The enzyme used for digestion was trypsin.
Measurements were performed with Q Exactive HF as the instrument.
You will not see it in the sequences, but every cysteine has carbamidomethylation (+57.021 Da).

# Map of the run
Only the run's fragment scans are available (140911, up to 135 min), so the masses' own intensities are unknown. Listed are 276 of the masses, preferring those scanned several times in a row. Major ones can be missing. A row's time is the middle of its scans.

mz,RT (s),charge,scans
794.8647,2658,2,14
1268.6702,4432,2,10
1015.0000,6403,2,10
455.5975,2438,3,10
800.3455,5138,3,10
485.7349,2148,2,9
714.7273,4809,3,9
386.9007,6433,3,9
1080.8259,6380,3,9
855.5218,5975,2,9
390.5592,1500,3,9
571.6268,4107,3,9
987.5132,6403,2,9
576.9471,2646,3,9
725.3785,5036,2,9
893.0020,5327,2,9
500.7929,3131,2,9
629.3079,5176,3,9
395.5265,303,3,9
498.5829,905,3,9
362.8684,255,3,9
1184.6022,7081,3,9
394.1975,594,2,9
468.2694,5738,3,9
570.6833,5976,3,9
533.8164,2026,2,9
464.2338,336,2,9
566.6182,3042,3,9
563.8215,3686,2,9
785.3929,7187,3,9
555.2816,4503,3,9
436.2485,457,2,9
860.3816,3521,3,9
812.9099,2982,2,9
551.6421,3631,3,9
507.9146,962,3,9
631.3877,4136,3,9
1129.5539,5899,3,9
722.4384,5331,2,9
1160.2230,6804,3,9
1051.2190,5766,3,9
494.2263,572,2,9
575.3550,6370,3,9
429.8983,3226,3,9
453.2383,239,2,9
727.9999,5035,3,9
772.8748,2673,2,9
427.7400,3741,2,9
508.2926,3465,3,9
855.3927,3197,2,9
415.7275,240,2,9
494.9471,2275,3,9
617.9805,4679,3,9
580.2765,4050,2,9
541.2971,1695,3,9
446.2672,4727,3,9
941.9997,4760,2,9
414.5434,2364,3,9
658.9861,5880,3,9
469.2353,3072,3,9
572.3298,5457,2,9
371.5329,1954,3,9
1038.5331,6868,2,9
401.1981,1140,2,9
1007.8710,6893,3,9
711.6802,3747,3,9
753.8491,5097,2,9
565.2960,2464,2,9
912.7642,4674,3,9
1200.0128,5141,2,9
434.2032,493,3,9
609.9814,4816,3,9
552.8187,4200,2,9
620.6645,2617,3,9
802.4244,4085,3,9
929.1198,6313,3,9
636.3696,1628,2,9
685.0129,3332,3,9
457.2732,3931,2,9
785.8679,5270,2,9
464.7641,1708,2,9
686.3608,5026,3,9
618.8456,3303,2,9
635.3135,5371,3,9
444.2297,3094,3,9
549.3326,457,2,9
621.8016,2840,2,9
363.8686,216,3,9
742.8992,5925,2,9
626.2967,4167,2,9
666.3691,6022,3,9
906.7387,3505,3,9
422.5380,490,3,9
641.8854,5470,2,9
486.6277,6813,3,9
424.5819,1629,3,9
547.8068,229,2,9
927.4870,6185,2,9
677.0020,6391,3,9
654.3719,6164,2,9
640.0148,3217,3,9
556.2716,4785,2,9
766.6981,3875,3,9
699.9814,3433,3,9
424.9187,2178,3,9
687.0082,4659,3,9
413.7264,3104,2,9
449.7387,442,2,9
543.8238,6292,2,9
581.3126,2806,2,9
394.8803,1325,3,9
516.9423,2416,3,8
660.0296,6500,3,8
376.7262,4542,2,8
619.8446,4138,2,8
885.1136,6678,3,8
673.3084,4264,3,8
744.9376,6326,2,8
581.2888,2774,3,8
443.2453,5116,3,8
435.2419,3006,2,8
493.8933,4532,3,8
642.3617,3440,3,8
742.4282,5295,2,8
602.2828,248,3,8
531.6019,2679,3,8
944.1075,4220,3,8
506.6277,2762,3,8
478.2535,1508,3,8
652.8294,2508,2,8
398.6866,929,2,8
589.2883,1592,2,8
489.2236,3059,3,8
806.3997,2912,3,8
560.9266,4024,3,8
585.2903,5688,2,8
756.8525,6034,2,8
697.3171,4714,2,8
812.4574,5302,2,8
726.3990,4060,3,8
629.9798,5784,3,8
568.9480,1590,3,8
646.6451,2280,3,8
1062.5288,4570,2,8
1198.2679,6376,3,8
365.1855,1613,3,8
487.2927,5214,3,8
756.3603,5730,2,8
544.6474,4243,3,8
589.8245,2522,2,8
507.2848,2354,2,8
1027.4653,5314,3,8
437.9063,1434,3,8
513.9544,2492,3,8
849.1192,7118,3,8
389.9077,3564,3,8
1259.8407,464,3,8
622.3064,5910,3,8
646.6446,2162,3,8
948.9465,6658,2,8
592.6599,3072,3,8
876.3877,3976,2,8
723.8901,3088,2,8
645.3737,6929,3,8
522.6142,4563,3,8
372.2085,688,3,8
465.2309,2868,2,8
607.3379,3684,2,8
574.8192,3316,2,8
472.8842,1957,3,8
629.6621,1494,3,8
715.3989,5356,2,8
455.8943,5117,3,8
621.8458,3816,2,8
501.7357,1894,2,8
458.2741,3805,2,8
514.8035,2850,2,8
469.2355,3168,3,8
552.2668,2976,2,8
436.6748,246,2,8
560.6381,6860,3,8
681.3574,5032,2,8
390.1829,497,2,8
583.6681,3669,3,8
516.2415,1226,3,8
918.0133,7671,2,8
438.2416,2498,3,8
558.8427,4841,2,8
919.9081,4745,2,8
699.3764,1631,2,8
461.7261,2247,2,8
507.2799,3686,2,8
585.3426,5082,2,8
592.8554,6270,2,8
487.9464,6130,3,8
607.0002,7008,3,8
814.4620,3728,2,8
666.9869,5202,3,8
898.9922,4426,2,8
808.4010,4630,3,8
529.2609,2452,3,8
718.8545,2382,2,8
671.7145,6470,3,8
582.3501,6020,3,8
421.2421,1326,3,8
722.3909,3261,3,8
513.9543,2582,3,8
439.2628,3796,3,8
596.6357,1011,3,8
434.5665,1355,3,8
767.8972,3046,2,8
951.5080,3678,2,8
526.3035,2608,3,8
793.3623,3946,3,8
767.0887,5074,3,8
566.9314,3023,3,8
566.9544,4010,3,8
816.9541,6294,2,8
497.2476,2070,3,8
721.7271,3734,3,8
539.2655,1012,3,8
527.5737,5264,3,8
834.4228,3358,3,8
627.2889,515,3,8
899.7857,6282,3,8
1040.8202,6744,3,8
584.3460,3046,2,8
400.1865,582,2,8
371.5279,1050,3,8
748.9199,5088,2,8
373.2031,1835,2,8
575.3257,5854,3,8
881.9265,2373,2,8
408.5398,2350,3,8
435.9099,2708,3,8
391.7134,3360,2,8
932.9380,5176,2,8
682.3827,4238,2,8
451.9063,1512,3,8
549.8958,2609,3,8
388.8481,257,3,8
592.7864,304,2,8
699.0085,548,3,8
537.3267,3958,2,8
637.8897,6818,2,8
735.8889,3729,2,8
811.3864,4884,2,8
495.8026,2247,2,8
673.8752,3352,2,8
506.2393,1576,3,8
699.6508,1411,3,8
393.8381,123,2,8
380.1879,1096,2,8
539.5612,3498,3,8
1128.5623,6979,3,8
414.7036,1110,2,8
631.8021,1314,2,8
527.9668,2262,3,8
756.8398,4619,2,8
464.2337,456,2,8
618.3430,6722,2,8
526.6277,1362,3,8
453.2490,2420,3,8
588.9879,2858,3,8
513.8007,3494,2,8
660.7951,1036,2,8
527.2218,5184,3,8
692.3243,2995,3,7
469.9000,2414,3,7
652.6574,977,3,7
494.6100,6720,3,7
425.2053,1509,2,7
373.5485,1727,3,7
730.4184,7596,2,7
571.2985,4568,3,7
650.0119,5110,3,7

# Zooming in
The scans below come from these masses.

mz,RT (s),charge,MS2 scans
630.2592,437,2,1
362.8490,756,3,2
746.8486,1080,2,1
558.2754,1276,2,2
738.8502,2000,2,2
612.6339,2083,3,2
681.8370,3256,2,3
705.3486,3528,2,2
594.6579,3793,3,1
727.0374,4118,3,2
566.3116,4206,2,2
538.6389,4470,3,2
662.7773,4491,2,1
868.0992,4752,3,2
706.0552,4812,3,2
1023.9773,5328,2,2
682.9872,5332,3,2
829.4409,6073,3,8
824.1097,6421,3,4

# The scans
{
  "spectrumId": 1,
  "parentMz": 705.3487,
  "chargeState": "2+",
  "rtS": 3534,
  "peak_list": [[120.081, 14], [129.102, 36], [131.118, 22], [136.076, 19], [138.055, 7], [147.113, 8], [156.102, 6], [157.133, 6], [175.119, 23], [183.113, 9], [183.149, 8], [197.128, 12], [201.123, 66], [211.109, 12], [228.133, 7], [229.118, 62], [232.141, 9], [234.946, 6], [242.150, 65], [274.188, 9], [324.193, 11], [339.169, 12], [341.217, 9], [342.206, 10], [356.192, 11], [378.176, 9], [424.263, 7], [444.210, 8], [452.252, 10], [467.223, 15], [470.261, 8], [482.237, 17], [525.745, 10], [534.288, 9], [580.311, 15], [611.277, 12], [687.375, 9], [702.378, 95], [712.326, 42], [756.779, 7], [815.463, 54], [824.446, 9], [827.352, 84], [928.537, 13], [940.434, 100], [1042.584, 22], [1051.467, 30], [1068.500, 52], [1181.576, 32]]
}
Peak annotations:
  175.119 y1
  232.141 y2
  482.237 y4
  611.277 y5
  712.326 y6
  827.352 y7
  940.434 y8
  1068.500 y9
  1181.576 y10
  229.118 b2
  342.206 b3
  470.261 b4
  378.176 y3-NH3
  1051.467 y9-NH3
  525.745 y9-H2O²⁺
  211.109 b2-H2O
  324.193 b3-H2O
  452.252 b4-H2O
  201.123 a2
  242.150 internal LQ
  341.217 internal VLQ
  136.076 immonium Y
Leading candidate: EVLQLDTESYGR (confidence 99%)

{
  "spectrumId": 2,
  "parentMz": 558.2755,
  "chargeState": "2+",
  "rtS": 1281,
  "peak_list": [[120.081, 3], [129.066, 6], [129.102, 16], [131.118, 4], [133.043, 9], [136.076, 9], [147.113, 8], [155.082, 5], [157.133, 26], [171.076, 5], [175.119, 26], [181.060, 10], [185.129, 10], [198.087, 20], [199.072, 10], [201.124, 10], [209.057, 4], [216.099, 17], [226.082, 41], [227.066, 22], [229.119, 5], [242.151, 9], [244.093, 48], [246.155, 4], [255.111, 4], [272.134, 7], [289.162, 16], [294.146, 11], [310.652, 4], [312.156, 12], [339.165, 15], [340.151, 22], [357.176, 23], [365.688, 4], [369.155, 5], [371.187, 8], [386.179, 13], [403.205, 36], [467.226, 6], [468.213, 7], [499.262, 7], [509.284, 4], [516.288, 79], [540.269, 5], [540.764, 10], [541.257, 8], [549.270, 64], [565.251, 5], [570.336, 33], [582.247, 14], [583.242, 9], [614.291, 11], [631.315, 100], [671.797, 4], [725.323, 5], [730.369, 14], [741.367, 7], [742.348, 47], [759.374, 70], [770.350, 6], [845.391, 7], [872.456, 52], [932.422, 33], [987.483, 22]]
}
Peak annotations:
  175.119 y1
  289.162 y2
  403.205 y3
  516.288 y4
  631.315 y5
  759.374 y6
  872.456 y7
  987.483 y8
  244.093 b2
  357.176 b3
  272.134 y2-NH3
  386.179 y3-NH3
  499.262 y4-NH3
  614.291 y5-NH3
  741.367 y6-H2O
  742.348 y6-NH3
  371.187 y6-H2O²⁺
  226.082 b2-H2O
  227.066 b2-NH3
  339.165 b3-H2O
  340.151 b3-NH3
  467.226 b4-H2O
  468.213 b4-NH3
  582.247 b5-H2O
  216.099 a2
  549.270 p-H2O²⁺
  201.124 internal DL-CO
  229.119 internal DL
  242.151 internal LQ
Leading candidate: QDLQDLNNR (confidence 99%)

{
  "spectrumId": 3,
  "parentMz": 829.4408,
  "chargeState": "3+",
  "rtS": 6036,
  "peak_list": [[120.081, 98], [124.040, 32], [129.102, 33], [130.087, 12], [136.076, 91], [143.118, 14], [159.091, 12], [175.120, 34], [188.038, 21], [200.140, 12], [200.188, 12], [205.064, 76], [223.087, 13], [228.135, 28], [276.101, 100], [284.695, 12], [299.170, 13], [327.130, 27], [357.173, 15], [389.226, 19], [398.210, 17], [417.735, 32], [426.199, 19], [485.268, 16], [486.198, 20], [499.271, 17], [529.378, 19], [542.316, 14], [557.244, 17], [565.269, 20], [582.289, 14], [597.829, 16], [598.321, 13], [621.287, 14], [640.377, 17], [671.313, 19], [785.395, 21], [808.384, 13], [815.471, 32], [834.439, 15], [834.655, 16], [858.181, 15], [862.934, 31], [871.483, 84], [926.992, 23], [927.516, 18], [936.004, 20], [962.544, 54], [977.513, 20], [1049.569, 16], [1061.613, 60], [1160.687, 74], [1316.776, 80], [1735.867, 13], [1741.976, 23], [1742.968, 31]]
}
Peak annotations:
  175.120 y1
  529.378 y4
  815.471 y7
  962.544 y8
  1061.613 y9
  1160.687 y10
  1316.776 y12
  1741.976 y16
  871.483 y16²⁺
  936.004 y17²⁺
  1049.569 y19²⁺
  205.064 b2
  276.101 b3
  926.992 y17-H2O²⁺
  486.198 b5-NH3
  200.140 internal LN-CO
  228.135 internal LN
  299.170 internal ALN
  327.130 internal PDN
  426.199 internal PDNV
  582.289 internal PDNVGV
  120.081 immonium F
  1742.968 y16 iso1
Leading candidate: GM[+15.9949]ALNLEPDNVGVVVFGNDKLIR (confidence 99%)

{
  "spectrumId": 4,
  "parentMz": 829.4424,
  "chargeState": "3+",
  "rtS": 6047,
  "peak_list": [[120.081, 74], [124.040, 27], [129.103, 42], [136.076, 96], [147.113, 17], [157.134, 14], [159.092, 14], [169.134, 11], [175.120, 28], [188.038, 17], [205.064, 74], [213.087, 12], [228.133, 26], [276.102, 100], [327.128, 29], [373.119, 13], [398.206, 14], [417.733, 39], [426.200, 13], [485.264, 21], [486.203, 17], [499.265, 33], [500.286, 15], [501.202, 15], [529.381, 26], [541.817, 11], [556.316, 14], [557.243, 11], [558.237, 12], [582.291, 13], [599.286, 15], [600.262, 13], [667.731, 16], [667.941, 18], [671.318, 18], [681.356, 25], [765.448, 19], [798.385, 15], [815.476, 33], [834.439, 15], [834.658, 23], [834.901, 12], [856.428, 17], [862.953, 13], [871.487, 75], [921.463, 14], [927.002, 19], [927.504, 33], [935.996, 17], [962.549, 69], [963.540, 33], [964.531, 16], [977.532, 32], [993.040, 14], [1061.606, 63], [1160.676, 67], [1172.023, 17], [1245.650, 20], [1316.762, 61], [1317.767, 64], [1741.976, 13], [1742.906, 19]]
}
The same precursor as scan 3 and at about the same time. Shared peaks include scan 3's y7, y8, y9, y10, y12, y16, y16²⁺ and y17²⁺.
Peak annotations:
  175.120 y1
  529.381 y4
  815.476 y7
  962.549 y8
  1061.606 y9
  1160.676 y10
  1316.762 y12
  765.448 y14²⁺
  1741.976 y16
  871.487 y16²⁺
  935.996 y17²⁺
  205.064 b2
  276.102 b3
  862.953 y16-NH3²⁺
  927.002 y17-H2O²⁺
  927.504 y17-NH3²⁺
  486.203 b5-NH3
  599.286 b6-NH3
  681.356 b7-CH4SO
  213.087 internal PD
  228.133 internal LN
  327.128 internal PDN
  426.200 internal PDNV
  582.291 internal PDNVGV
  120.081 immonium F
  1317.767 y12 iso1
Leading candidate: GM[+15.9949]ALNLEPDNVGVVVFGNDKLIR (confidence 99%)

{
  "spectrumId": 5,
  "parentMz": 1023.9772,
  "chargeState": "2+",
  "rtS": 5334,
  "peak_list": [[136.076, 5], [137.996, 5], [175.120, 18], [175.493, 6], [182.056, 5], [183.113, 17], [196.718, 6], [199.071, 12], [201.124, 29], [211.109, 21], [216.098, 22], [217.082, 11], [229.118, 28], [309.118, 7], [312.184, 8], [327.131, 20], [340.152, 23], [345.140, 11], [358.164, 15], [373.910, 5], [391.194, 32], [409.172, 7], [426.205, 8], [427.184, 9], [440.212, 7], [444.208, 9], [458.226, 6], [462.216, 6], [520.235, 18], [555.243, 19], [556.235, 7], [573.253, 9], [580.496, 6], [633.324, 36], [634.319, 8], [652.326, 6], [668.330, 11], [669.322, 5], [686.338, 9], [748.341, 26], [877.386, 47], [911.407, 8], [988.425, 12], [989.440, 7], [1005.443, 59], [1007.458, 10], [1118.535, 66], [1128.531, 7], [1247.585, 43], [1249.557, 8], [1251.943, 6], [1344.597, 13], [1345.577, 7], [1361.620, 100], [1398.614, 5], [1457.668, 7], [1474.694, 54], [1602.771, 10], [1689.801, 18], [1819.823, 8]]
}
Peak annotations:
  175.120 y1
  391.194 y3
  520.235 y4
  633.324 y5
  748.341 y6
  877.386 y7
  1005.443 y8
  1118.535 y9
  1247.585 y10
  1361.620 y11
  1474.694 y12
  1602.771 y13
  1689.801 y14
  229.118 b2
  358.164 b3
  573.253 b5
  686.338 b6
  988.425 y8-NH3
  1344.597 y11-NH3
  1457.668 y12-NH3
  211.109 b2-H2O
  340.152 b3-H2O
  427.184 b4-H2O
  555.243 b5-H2O
  556.235 b5-NH3
  668.330 b6-H2O
  669.322 b6-NH3
  911.407 b8-H2O
  201.124 a2
  199.071 internal ES-H2O
  216.098 internal SQ
  217.082 internal ES
  327.131 internal ESQ-H2O
  345.140 internal ESQ
  444.208 internal VESQ
  458.226 internal ESQL
Leading candidate: EVESQLNELQEDLESER (confidence 99%)

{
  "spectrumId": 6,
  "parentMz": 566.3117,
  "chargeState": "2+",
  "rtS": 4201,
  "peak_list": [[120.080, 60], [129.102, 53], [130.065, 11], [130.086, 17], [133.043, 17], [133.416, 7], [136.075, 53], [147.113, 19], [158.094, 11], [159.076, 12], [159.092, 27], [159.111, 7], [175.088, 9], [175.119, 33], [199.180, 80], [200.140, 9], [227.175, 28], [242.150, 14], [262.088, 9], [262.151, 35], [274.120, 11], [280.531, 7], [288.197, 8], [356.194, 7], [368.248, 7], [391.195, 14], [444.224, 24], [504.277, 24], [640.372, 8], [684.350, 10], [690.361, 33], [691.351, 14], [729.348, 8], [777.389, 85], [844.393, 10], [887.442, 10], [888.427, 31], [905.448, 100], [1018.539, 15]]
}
Peak annotations:
  175.119 y1
  262.151 y2
  391.195 y3
  504.277 y4
  690.361 y5
  777.389 y6
  905.448 y7
  1018.539 y8
  227.175 b2
  158.094 y1-NH3
  887.442 y7-H2O
  888.427 y7-NH3
  444.224 y7-H2O²⁺
  199.180 a2
  242.150 internal LQ
  274.120 internal SW
  159.092 immonium W
Leading candidate: LLQSWLESR (confidence 99%)

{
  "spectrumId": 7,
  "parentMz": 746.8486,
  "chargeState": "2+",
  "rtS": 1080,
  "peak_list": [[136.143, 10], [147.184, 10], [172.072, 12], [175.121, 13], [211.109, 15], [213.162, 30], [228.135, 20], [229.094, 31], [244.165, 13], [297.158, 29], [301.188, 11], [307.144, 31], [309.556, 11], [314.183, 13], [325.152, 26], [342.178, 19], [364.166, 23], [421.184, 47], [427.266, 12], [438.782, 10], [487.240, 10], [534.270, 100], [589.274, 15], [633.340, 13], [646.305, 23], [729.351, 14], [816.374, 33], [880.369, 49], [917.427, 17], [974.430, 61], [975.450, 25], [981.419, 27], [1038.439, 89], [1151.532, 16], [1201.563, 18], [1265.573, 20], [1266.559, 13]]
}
Peak annotations:
  244.165 y2
  301.188 y3
  589.274 y5
  646.305 y6
  880.369 y8
  981.419 y9
  1038.439 y10
  1151.532 y11
  1265.573 y13
  228.135 b2
  342.178 b4
  816.374 y8-CH4SO
  1201.563 y13-CH4SO
  211.109 b2-NH3
  325.152 b4-NH3
  314.183 a4
  229.094 internal NGG
Leading candidate: LNGGLGTSM[+15.9949]GCQGPK (confidence 99%)

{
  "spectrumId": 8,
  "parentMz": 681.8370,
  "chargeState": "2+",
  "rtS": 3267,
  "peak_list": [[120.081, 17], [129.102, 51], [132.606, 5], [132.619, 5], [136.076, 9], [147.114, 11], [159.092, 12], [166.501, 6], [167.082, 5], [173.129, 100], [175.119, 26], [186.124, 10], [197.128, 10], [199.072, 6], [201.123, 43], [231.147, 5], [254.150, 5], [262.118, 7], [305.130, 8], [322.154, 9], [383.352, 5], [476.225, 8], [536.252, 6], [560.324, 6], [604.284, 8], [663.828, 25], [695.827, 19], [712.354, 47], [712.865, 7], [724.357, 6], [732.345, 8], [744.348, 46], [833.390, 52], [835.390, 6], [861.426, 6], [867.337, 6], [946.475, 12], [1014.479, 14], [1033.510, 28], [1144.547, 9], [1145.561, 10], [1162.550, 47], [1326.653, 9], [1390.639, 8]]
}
Peak annotations:
  175.119 y1
  476.225 y3
  604.284 y4
  732.345 y5
  833.390 y6
  946.475 y7
  1033.510 y8
  1162.550 y9
  201.123 b2
  1144.547 y9-H2O
  173.129 a2
  159.092 immonium W
Leading candidate: TVESITQQWDR (confidence 99%)

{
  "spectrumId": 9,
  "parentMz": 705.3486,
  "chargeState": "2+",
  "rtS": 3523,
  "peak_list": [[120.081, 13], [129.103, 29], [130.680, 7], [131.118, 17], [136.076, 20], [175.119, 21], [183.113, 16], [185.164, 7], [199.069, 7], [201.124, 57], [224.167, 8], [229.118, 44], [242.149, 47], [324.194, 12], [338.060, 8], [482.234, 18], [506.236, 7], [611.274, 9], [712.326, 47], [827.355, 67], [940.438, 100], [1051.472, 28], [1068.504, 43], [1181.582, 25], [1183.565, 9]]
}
Same precursor as scan 1 and at about the same time. Recurring here: scan 1's y1, y4, y5, y6, y7, y8, y9 and y10.
Peak annotations:
  175.119 y1
  482.234 y4
  611.274 y5
  712.326 y6
  827.355 y7
  940.438 y8
  1068.504 y9
  1181.582 y10
  229.118 b2
  1051.472 y9-NH3
  324.194 b3-H2O
  201.124 a2
  242.149 internal LQ
  136.076 immonium Y
Leading candidate: EVLQLDTESYGR (confidence 99%)

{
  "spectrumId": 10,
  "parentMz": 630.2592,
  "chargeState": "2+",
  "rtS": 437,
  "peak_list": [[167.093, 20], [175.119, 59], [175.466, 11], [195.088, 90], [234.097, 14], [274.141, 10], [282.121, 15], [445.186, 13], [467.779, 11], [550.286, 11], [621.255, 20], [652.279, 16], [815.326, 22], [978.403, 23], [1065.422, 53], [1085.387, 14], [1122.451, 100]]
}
Peak annotations:
  175.119 y1
  652.279 y5
  815.326 y6
  978.403 y7
  1065.422 y8
  1122.451 y9
  195.088 b2
  282.121 b3
  445.186 b4
  1085.387 b9
  167.093 a2
  621.255 p-H2O²⁺
Leading candidate: HGSYYTCTDR (confidence 99%)

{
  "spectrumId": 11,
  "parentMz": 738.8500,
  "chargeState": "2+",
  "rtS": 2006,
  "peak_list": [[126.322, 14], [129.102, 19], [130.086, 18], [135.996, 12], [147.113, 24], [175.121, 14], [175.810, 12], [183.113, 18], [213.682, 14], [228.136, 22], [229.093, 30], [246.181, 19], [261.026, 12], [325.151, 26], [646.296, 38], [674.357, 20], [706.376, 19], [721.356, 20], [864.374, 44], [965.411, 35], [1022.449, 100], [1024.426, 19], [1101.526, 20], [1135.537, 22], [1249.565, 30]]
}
Against scan 7, this peptide measures about 16.00 Da lighter. The peaks in common include scan 7's b2 and y6. Moved by the same mass: that scan's y8 to 864.374, y9 to 965.411, y10 to 1022.449, y11 to 1135.537, y13 to 1249.565.
Peak annotations:
  147.113 y1
  646.296 y6
  864.374 y8
  965.411 y9
  1022.449 y10
  1135.537 y11
  1249.565 y13
  228.136 b2
  129.102 y1-H2O
  130.086 y1-NH3
  325.151 b4-NH3
  229.093 internal NGG
Leading candidate: LNGGLGTSMGCQGPK (confidence 99%)

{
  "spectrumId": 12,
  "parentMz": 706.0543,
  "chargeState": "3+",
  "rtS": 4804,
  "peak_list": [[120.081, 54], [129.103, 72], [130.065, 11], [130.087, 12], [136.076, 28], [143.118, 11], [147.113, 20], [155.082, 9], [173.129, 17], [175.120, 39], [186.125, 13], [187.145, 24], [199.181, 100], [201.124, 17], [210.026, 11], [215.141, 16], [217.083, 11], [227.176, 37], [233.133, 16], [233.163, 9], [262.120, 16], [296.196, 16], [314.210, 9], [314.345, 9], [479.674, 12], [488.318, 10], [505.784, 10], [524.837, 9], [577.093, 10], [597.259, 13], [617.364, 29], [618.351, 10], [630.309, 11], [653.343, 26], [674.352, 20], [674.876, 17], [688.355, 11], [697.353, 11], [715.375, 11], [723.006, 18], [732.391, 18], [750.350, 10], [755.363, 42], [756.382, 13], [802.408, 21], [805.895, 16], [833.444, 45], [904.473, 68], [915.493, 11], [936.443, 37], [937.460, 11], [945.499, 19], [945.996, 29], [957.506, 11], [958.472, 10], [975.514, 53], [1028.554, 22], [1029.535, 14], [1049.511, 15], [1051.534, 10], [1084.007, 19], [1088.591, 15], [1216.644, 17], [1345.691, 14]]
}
Peak annotations:
  175.120 y1
  488.318 y4
  617.364 y5
  732.391 y6
  833.444 y7
  904.473 y8
  975.514 y9
  1088.591 y10
  1216.644 y11
  1345.691 y12
  945.499 y17²⁺
  227.176 b2
  314.210 b3
  1028.554 b9
  715.375 y6-NH3
  957.506 y9-H2O
  958.472 y9-NH3
  296.196 b3-H2O
  505.784 b9-H2O²⁺
  199.181 a2
  173.129 internal LS-CO
  187.145 internal LT-CO
  201.124 internal LS
  215.141 internal LT
  217.083 internal TD
  945.996 y17²⁺ iso1
Leading candidate: LLSLTDKEQLAATDELSIR (confidence 99%)

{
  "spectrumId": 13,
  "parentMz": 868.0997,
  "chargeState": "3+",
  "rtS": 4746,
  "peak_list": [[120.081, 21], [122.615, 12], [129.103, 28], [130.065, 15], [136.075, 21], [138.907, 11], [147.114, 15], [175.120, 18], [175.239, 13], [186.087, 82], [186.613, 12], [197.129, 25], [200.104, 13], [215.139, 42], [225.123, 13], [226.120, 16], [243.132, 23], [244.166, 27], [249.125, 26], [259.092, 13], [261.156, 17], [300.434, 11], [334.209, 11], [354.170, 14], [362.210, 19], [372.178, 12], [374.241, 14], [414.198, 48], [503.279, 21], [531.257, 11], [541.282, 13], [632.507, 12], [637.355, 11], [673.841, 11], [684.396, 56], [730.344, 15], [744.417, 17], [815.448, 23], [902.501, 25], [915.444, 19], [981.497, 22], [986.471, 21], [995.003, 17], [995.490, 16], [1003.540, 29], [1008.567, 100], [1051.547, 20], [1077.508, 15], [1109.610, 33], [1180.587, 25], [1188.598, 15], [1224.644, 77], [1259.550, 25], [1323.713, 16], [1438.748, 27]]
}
Peak annotations:
  147.114 y1
  261.156 y2
  374.241 y3
  503.279 y4
  744.417 y6
  815.448 y7
  902.501 y8
  1003.540 y9
  1188.598 y12
  995.003 y19²⁺
  1051.547 y20²⁺
  1180.587 y22²⁺
  243.132 b2
  372.178 b3
  986.471 b8
  129.103 y1-H2O
  225.123 b2-H2O
  354.170 b3-H2O
  541.282 b9-H2O²⁺
  215.139 a2
  186.087 internal AGG
Leading candidate: ELEELSERLDEAGGATSAQIELNK (confidence 99%)

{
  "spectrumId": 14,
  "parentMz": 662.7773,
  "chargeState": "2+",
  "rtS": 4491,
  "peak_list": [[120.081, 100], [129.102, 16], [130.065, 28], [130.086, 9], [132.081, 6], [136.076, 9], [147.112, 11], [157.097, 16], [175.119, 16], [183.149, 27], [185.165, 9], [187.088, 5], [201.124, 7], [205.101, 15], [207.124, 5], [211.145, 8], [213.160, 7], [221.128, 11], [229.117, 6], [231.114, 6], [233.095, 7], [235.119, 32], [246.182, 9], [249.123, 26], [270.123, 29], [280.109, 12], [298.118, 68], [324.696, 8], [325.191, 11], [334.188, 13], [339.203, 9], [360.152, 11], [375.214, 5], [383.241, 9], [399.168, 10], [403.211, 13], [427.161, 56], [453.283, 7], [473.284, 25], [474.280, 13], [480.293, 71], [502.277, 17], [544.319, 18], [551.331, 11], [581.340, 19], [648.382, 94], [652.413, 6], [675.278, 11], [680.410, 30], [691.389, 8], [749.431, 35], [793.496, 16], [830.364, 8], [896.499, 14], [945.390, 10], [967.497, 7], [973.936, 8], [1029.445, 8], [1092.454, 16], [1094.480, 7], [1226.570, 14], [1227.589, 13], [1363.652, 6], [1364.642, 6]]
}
Peak annotations:
  175.119 y1
  830.364 y6
  945.390 y7
  1092.454 y8
  233.095 b2
  205.101 a2
  120.081 immonium F
  136.076 immonium Y
Leading candidate: TMFDNFYACR (confidence 90%)

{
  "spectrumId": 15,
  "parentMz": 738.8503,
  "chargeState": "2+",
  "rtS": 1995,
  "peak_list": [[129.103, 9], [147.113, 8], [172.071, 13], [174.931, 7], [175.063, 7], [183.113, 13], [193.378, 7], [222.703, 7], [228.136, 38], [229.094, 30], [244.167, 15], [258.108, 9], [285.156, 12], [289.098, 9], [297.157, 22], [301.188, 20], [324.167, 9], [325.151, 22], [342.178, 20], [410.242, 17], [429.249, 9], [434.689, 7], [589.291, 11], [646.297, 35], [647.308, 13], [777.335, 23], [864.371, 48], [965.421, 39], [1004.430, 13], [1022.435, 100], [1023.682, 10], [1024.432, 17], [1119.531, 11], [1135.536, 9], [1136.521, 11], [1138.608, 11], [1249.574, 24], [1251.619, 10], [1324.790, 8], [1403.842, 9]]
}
Same precursor as scan 11 and at about the same time. Recurring here: that scan's b2, y1, y6, y8, y9, y10, y11 and y13.
Peak annotations:
  147.113 y1
  244.167 y2
  301.188 y3
  429.249 y4
  646.297 y6
  777.335 y7
  864.371 y8
  965.421 y9
  1022.435 y10
  1135.536 y11
  1249.574 y13
  228.136 b2
  285.156 b3
  342.178 b4
  129.103 y1-H2O
  1004.430 y10-H2O
  324.167 b4-H2O
  325.151 b4-NH3
  172.071 internal NG
  229.094 internal NGG
  289.098 internal CQ
Leading candidate: LNGGLGTSMGCQGPK (confidence 99%)

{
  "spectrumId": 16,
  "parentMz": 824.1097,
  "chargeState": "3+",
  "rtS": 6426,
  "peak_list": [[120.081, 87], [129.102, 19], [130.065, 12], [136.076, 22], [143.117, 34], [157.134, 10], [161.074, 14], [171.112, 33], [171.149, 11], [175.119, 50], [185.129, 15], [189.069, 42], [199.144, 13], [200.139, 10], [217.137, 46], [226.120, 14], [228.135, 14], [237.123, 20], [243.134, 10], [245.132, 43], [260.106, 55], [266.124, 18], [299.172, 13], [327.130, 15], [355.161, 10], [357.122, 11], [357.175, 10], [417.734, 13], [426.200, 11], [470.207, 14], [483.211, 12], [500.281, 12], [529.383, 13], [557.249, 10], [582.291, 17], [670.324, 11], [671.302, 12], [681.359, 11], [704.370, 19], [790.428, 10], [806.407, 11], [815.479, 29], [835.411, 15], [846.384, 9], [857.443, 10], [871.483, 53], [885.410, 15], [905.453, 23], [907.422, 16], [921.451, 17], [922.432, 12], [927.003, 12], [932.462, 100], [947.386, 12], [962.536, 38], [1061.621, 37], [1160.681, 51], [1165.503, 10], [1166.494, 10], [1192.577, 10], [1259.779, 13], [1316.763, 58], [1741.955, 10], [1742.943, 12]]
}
Relative to scan 3, the neutral mass is about 15.99 Da lighter. The peaks in common include that scan's y4, y7, y8, y9, y10, y12, y16 and y16²⁺. Shifted by that mass: scan 3's b2 to 189.069, b3 to 260.106.
Peak annotations:
  175.119 y1
  529.383 y4
  815.479 y7
  962.536 y8
  1061.621 y9
  1160.681 y10
  1316.763 y12
  1741.955 y16
  871.483 y16²⁺
  189.069 b2
  260.106 b3
  927.003 y17-H2O²⁺
  470.207 b5-NH3
  161.074 a2
  157.134 internal AL-CO
  171.149 internal VV-CO
  185.129 internal AL
  199.144 internal VV
  200.139 internal LN-CO
  228.135 internal LN
  243.134 internal LE
  299.172 internal ALN
  327.130 internal PDN
  357.175 internal NLE
  426.200 internal PDNV
  582.291 internal PDNVGV
  120.081 immonium F
Leading candidate: GMALNLEPDNVGVVVFGNDKLIR (confidence 90%)

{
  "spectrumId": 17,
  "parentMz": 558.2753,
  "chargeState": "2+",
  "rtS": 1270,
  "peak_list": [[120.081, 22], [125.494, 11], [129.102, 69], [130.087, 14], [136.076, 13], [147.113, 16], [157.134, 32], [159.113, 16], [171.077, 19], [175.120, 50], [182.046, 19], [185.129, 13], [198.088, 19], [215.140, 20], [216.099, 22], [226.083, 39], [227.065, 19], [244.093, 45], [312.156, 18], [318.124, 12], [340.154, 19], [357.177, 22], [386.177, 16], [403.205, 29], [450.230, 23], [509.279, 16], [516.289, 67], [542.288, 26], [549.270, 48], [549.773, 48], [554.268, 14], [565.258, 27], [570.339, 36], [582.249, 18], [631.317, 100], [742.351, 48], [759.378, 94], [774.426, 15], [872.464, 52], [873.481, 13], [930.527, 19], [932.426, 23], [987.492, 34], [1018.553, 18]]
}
Same precursor as scan 2 and at about the same time. The peaks in common include that scan's b3, y1, y3, y4, y5, y6, y7 and y8.
Peak annotations:
  175.120 y1
  403.205 y3
  516.289 y4
  631.317 y5
  759.378 y6
  872.464 y7
  987.492 y8
  244.093 b2
  357.177 b3
  386.177 y3-NH3
  742.351 y6-NH3
  226.083 b2-H2O
  227.065 b2-NH3
  340.154 b3-NH3
  582.249 b5-H2O
  216.099 a2
  549.270 p-H2O²⁺
  549.773 p-H2O²⁺ iso1
Leading candidate: QDLQDLNNR (confidence 99%)

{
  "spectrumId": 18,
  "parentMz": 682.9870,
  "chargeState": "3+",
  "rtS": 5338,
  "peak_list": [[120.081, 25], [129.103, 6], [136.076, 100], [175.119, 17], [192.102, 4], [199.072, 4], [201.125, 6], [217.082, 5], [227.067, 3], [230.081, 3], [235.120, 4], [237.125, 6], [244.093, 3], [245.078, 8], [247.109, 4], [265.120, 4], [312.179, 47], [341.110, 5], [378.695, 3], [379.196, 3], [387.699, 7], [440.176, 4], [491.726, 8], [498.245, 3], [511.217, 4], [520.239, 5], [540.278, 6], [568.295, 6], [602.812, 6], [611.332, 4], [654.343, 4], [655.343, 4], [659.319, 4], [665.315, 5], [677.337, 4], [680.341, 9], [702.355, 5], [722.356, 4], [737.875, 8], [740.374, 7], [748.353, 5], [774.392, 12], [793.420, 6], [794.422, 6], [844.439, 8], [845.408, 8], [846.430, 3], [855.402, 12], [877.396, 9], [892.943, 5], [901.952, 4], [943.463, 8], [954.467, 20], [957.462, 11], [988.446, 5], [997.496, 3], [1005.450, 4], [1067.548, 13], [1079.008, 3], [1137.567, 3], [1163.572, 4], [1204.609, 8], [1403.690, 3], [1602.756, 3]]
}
Same neutral mass as scan 5, at another charge and at about the same time. The peaks in common include scan 5's y1, y4, y6, y7, y8 and y13.
Peak annotations:
  175.119 y1
  520.239 y4
  748.353 y6
  877.396 y7
  1005.450 y8
  1602.756 y13
  845.408 y14²⁺
  201.125 a2
Leading candidate: EVESQLNELQEDLESER (confidence 90%)

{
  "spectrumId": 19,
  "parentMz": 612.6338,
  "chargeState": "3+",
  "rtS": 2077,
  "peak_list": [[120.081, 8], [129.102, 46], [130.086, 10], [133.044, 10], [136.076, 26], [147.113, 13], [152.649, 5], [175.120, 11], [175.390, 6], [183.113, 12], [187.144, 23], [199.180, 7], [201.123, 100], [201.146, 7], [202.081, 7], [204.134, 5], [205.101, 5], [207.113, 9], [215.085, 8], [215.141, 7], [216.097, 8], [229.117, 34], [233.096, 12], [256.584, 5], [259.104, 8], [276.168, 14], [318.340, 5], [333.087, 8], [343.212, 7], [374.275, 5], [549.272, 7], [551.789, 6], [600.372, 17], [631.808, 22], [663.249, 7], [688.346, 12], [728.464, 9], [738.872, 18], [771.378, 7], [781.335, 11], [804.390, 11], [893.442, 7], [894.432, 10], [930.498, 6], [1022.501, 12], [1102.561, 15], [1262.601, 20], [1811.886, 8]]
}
Peak annotations: nothing assigned
Leading candidate: no reliable match

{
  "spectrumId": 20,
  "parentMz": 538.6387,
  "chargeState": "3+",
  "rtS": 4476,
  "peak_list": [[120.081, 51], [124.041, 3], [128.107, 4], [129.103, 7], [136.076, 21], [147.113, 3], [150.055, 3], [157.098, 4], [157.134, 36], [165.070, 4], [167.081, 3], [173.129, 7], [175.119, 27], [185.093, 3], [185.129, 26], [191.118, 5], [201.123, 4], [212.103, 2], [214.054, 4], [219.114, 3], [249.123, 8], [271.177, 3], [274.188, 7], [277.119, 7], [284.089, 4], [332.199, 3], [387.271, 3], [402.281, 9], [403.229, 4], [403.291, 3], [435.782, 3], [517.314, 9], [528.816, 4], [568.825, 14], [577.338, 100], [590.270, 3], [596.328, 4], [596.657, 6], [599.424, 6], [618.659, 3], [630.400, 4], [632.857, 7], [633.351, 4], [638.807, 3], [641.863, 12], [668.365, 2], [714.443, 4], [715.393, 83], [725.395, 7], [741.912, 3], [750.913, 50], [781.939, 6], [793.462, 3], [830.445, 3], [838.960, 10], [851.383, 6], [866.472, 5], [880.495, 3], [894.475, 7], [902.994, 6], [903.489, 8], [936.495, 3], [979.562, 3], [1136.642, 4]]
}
Peak annotations:
  175.119 y1
  387.271 y3
  599.424 y5
  435.782 y7²⁺
  528.816 y9²⁺
  577.338 y10²⁺
  641.863 y11²⁺
  715.393 y12²⁺
  750.913 y13²⁺
  185.129 b2
  332.199 b3
  271.177 y2-NH3
  1136.642 y10-NH3
  568.825 y10-NH3²⁺
  632.857 y11-H2O²⁺
  633.351 y11-NH3²⁺
  741.912 y13-H2O²⁺
  157.134 a2
  191.118 internal AF-CO
  219.114 internal AF
  249.123 internal FE-CO
  277.119 internal FE
  120.081 immonium F
Leading candidate: LAFEPGERDLVVLR (confidence 99%)

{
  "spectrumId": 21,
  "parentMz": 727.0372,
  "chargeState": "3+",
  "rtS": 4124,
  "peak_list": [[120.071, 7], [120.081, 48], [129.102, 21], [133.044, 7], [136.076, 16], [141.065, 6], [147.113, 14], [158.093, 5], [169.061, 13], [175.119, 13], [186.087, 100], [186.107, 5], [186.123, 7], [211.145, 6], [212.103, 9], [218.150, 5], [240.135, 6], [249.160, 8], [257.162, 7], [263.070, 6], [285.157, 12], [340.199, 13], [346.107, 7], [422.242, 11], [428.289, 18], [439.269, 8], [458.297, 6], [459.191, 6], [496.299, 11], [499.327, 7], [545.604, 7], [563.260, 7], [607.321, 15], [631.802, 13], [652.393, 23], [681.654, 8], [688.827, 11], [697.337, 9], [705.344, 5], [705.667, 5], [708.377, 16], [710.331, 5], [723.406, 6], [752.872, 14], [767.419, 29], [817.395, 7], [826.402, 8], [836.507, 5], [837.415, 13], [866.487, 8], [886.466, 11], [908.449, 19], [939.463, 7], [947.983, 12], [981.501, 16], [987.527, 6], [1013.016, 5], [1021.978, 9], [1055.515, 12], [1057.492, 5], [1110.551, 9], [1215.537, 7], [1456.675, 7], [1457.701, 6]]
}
Peak annotations:
  147.113 y1
  422.242 y3
  607.321 y5
  708.377 y6
  837.415 y7
  908.449 y8
  1055.515 y9
  1215.537 y10
  1456.675 y12
  947.983 y16²⁺
  186.087 b2
  285.157 b3
  723.406 b7
  836.507 b8
  129.102 y1-H2O
  939.463 y16-NH3²⁺
  169.061 b2-NH3
  158.093 a2
  257.162 a3
  212.103 internal PN
  340.199 internal PNK
  439.269 internal VPNK
  120.081 immonium F
  133.044 immonium C(cam)
Leading candidate: ANVPNKVIQCFAETGQFQK (confidence 99%)

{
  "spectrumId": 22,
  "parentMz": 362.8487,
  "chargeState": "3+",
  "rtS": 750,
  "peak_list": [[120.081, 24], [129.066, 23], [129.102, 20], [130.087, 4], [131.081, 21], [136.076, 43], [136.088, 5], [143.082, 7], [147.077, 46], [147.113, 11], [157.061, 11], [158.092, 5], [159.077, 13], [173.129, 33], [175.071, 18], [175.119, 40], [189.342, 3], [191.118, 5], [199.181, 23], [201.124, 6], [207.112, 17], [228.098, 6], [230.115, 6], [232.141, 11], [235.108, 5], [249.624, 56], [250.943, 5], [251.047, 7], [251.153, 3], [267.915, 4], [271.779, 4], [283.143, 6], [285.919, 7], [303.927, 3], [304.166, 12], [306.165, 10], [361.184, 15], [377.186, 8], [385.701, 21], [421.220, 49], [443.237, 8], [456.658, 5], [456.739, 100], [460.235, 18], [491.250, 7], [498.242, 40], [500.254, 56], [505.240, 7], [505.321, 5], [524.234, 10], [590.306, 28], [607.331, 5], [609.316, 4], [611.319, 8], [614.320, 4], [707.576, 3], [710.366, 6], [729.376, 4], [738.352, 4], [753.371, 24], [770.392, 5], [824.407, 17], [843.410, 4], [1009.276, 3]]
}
Peak annotations: nothing assigned
Leading candidate: no peptide assigned

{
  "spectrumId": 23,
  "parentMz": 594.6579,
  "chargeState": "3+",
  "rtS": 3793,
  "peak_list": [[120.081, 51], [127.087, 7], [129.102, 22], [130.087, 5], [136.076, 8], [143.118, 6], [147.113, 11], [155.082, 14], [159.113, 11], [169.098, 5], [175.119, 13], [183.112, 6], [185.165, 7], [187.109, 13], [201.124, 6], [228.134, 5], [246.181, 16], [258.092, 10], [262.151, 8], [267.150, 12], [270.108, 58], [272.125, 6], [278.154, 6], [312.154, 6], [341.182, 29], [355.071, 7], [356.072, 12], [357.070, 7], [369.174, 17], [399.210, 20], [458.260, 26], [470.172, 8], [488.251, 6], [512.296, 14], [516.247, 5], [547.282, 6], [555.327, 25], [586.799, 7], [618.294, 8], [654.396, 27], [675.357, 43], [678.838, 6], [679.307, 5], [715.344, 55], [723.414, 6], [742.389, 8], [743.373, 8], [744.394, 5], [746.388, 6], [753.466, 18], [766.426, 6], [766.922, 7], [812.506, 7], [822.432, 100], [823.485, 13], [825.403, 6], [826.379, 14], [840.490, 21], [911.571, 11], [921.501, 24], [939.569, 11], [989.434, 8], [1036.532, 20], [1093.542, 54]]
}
Peak annotations: nothing assigned
Leading candidate: no reliable match

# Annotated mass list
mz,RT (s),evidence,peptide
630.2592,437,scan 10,HGSYYTCTDR
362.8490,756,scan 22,unlabelled
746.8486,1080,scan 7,LNGGLGTSM[+15.9949]GCQGPK
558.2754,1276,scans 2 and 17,QDLQDLNNR
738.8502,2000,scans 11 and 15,LNGGLGTSMGCQGPK
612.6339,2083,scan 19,unlabelled
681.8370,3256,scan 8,TVESITQQWDR
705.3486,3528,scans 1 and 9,EVLQLDTESYGR
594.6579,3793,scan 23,unlabelled
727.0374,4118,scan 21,ANVPNKVIQCFAETGQFQK
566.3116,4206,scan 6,LLQSWLESR
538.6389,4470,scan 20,LAFEPGERDLVVLR
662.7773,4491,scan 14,TMFDNFYACR
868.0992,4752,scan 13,ELEELSERLDEAGGATSAQIELNK
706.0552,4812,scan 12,LLSLTDKEQLAATDELSIR
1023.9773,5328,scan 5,EVESQLNELQEDLESER
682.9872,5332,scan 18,EVESQLNELQEDLESER
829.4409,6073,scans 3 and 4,GM[+15.9949]ALNLEPDNVGVVVFGNDKLIR
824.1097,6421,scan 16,GMALNLEPDNVGVVVFGNDKLIR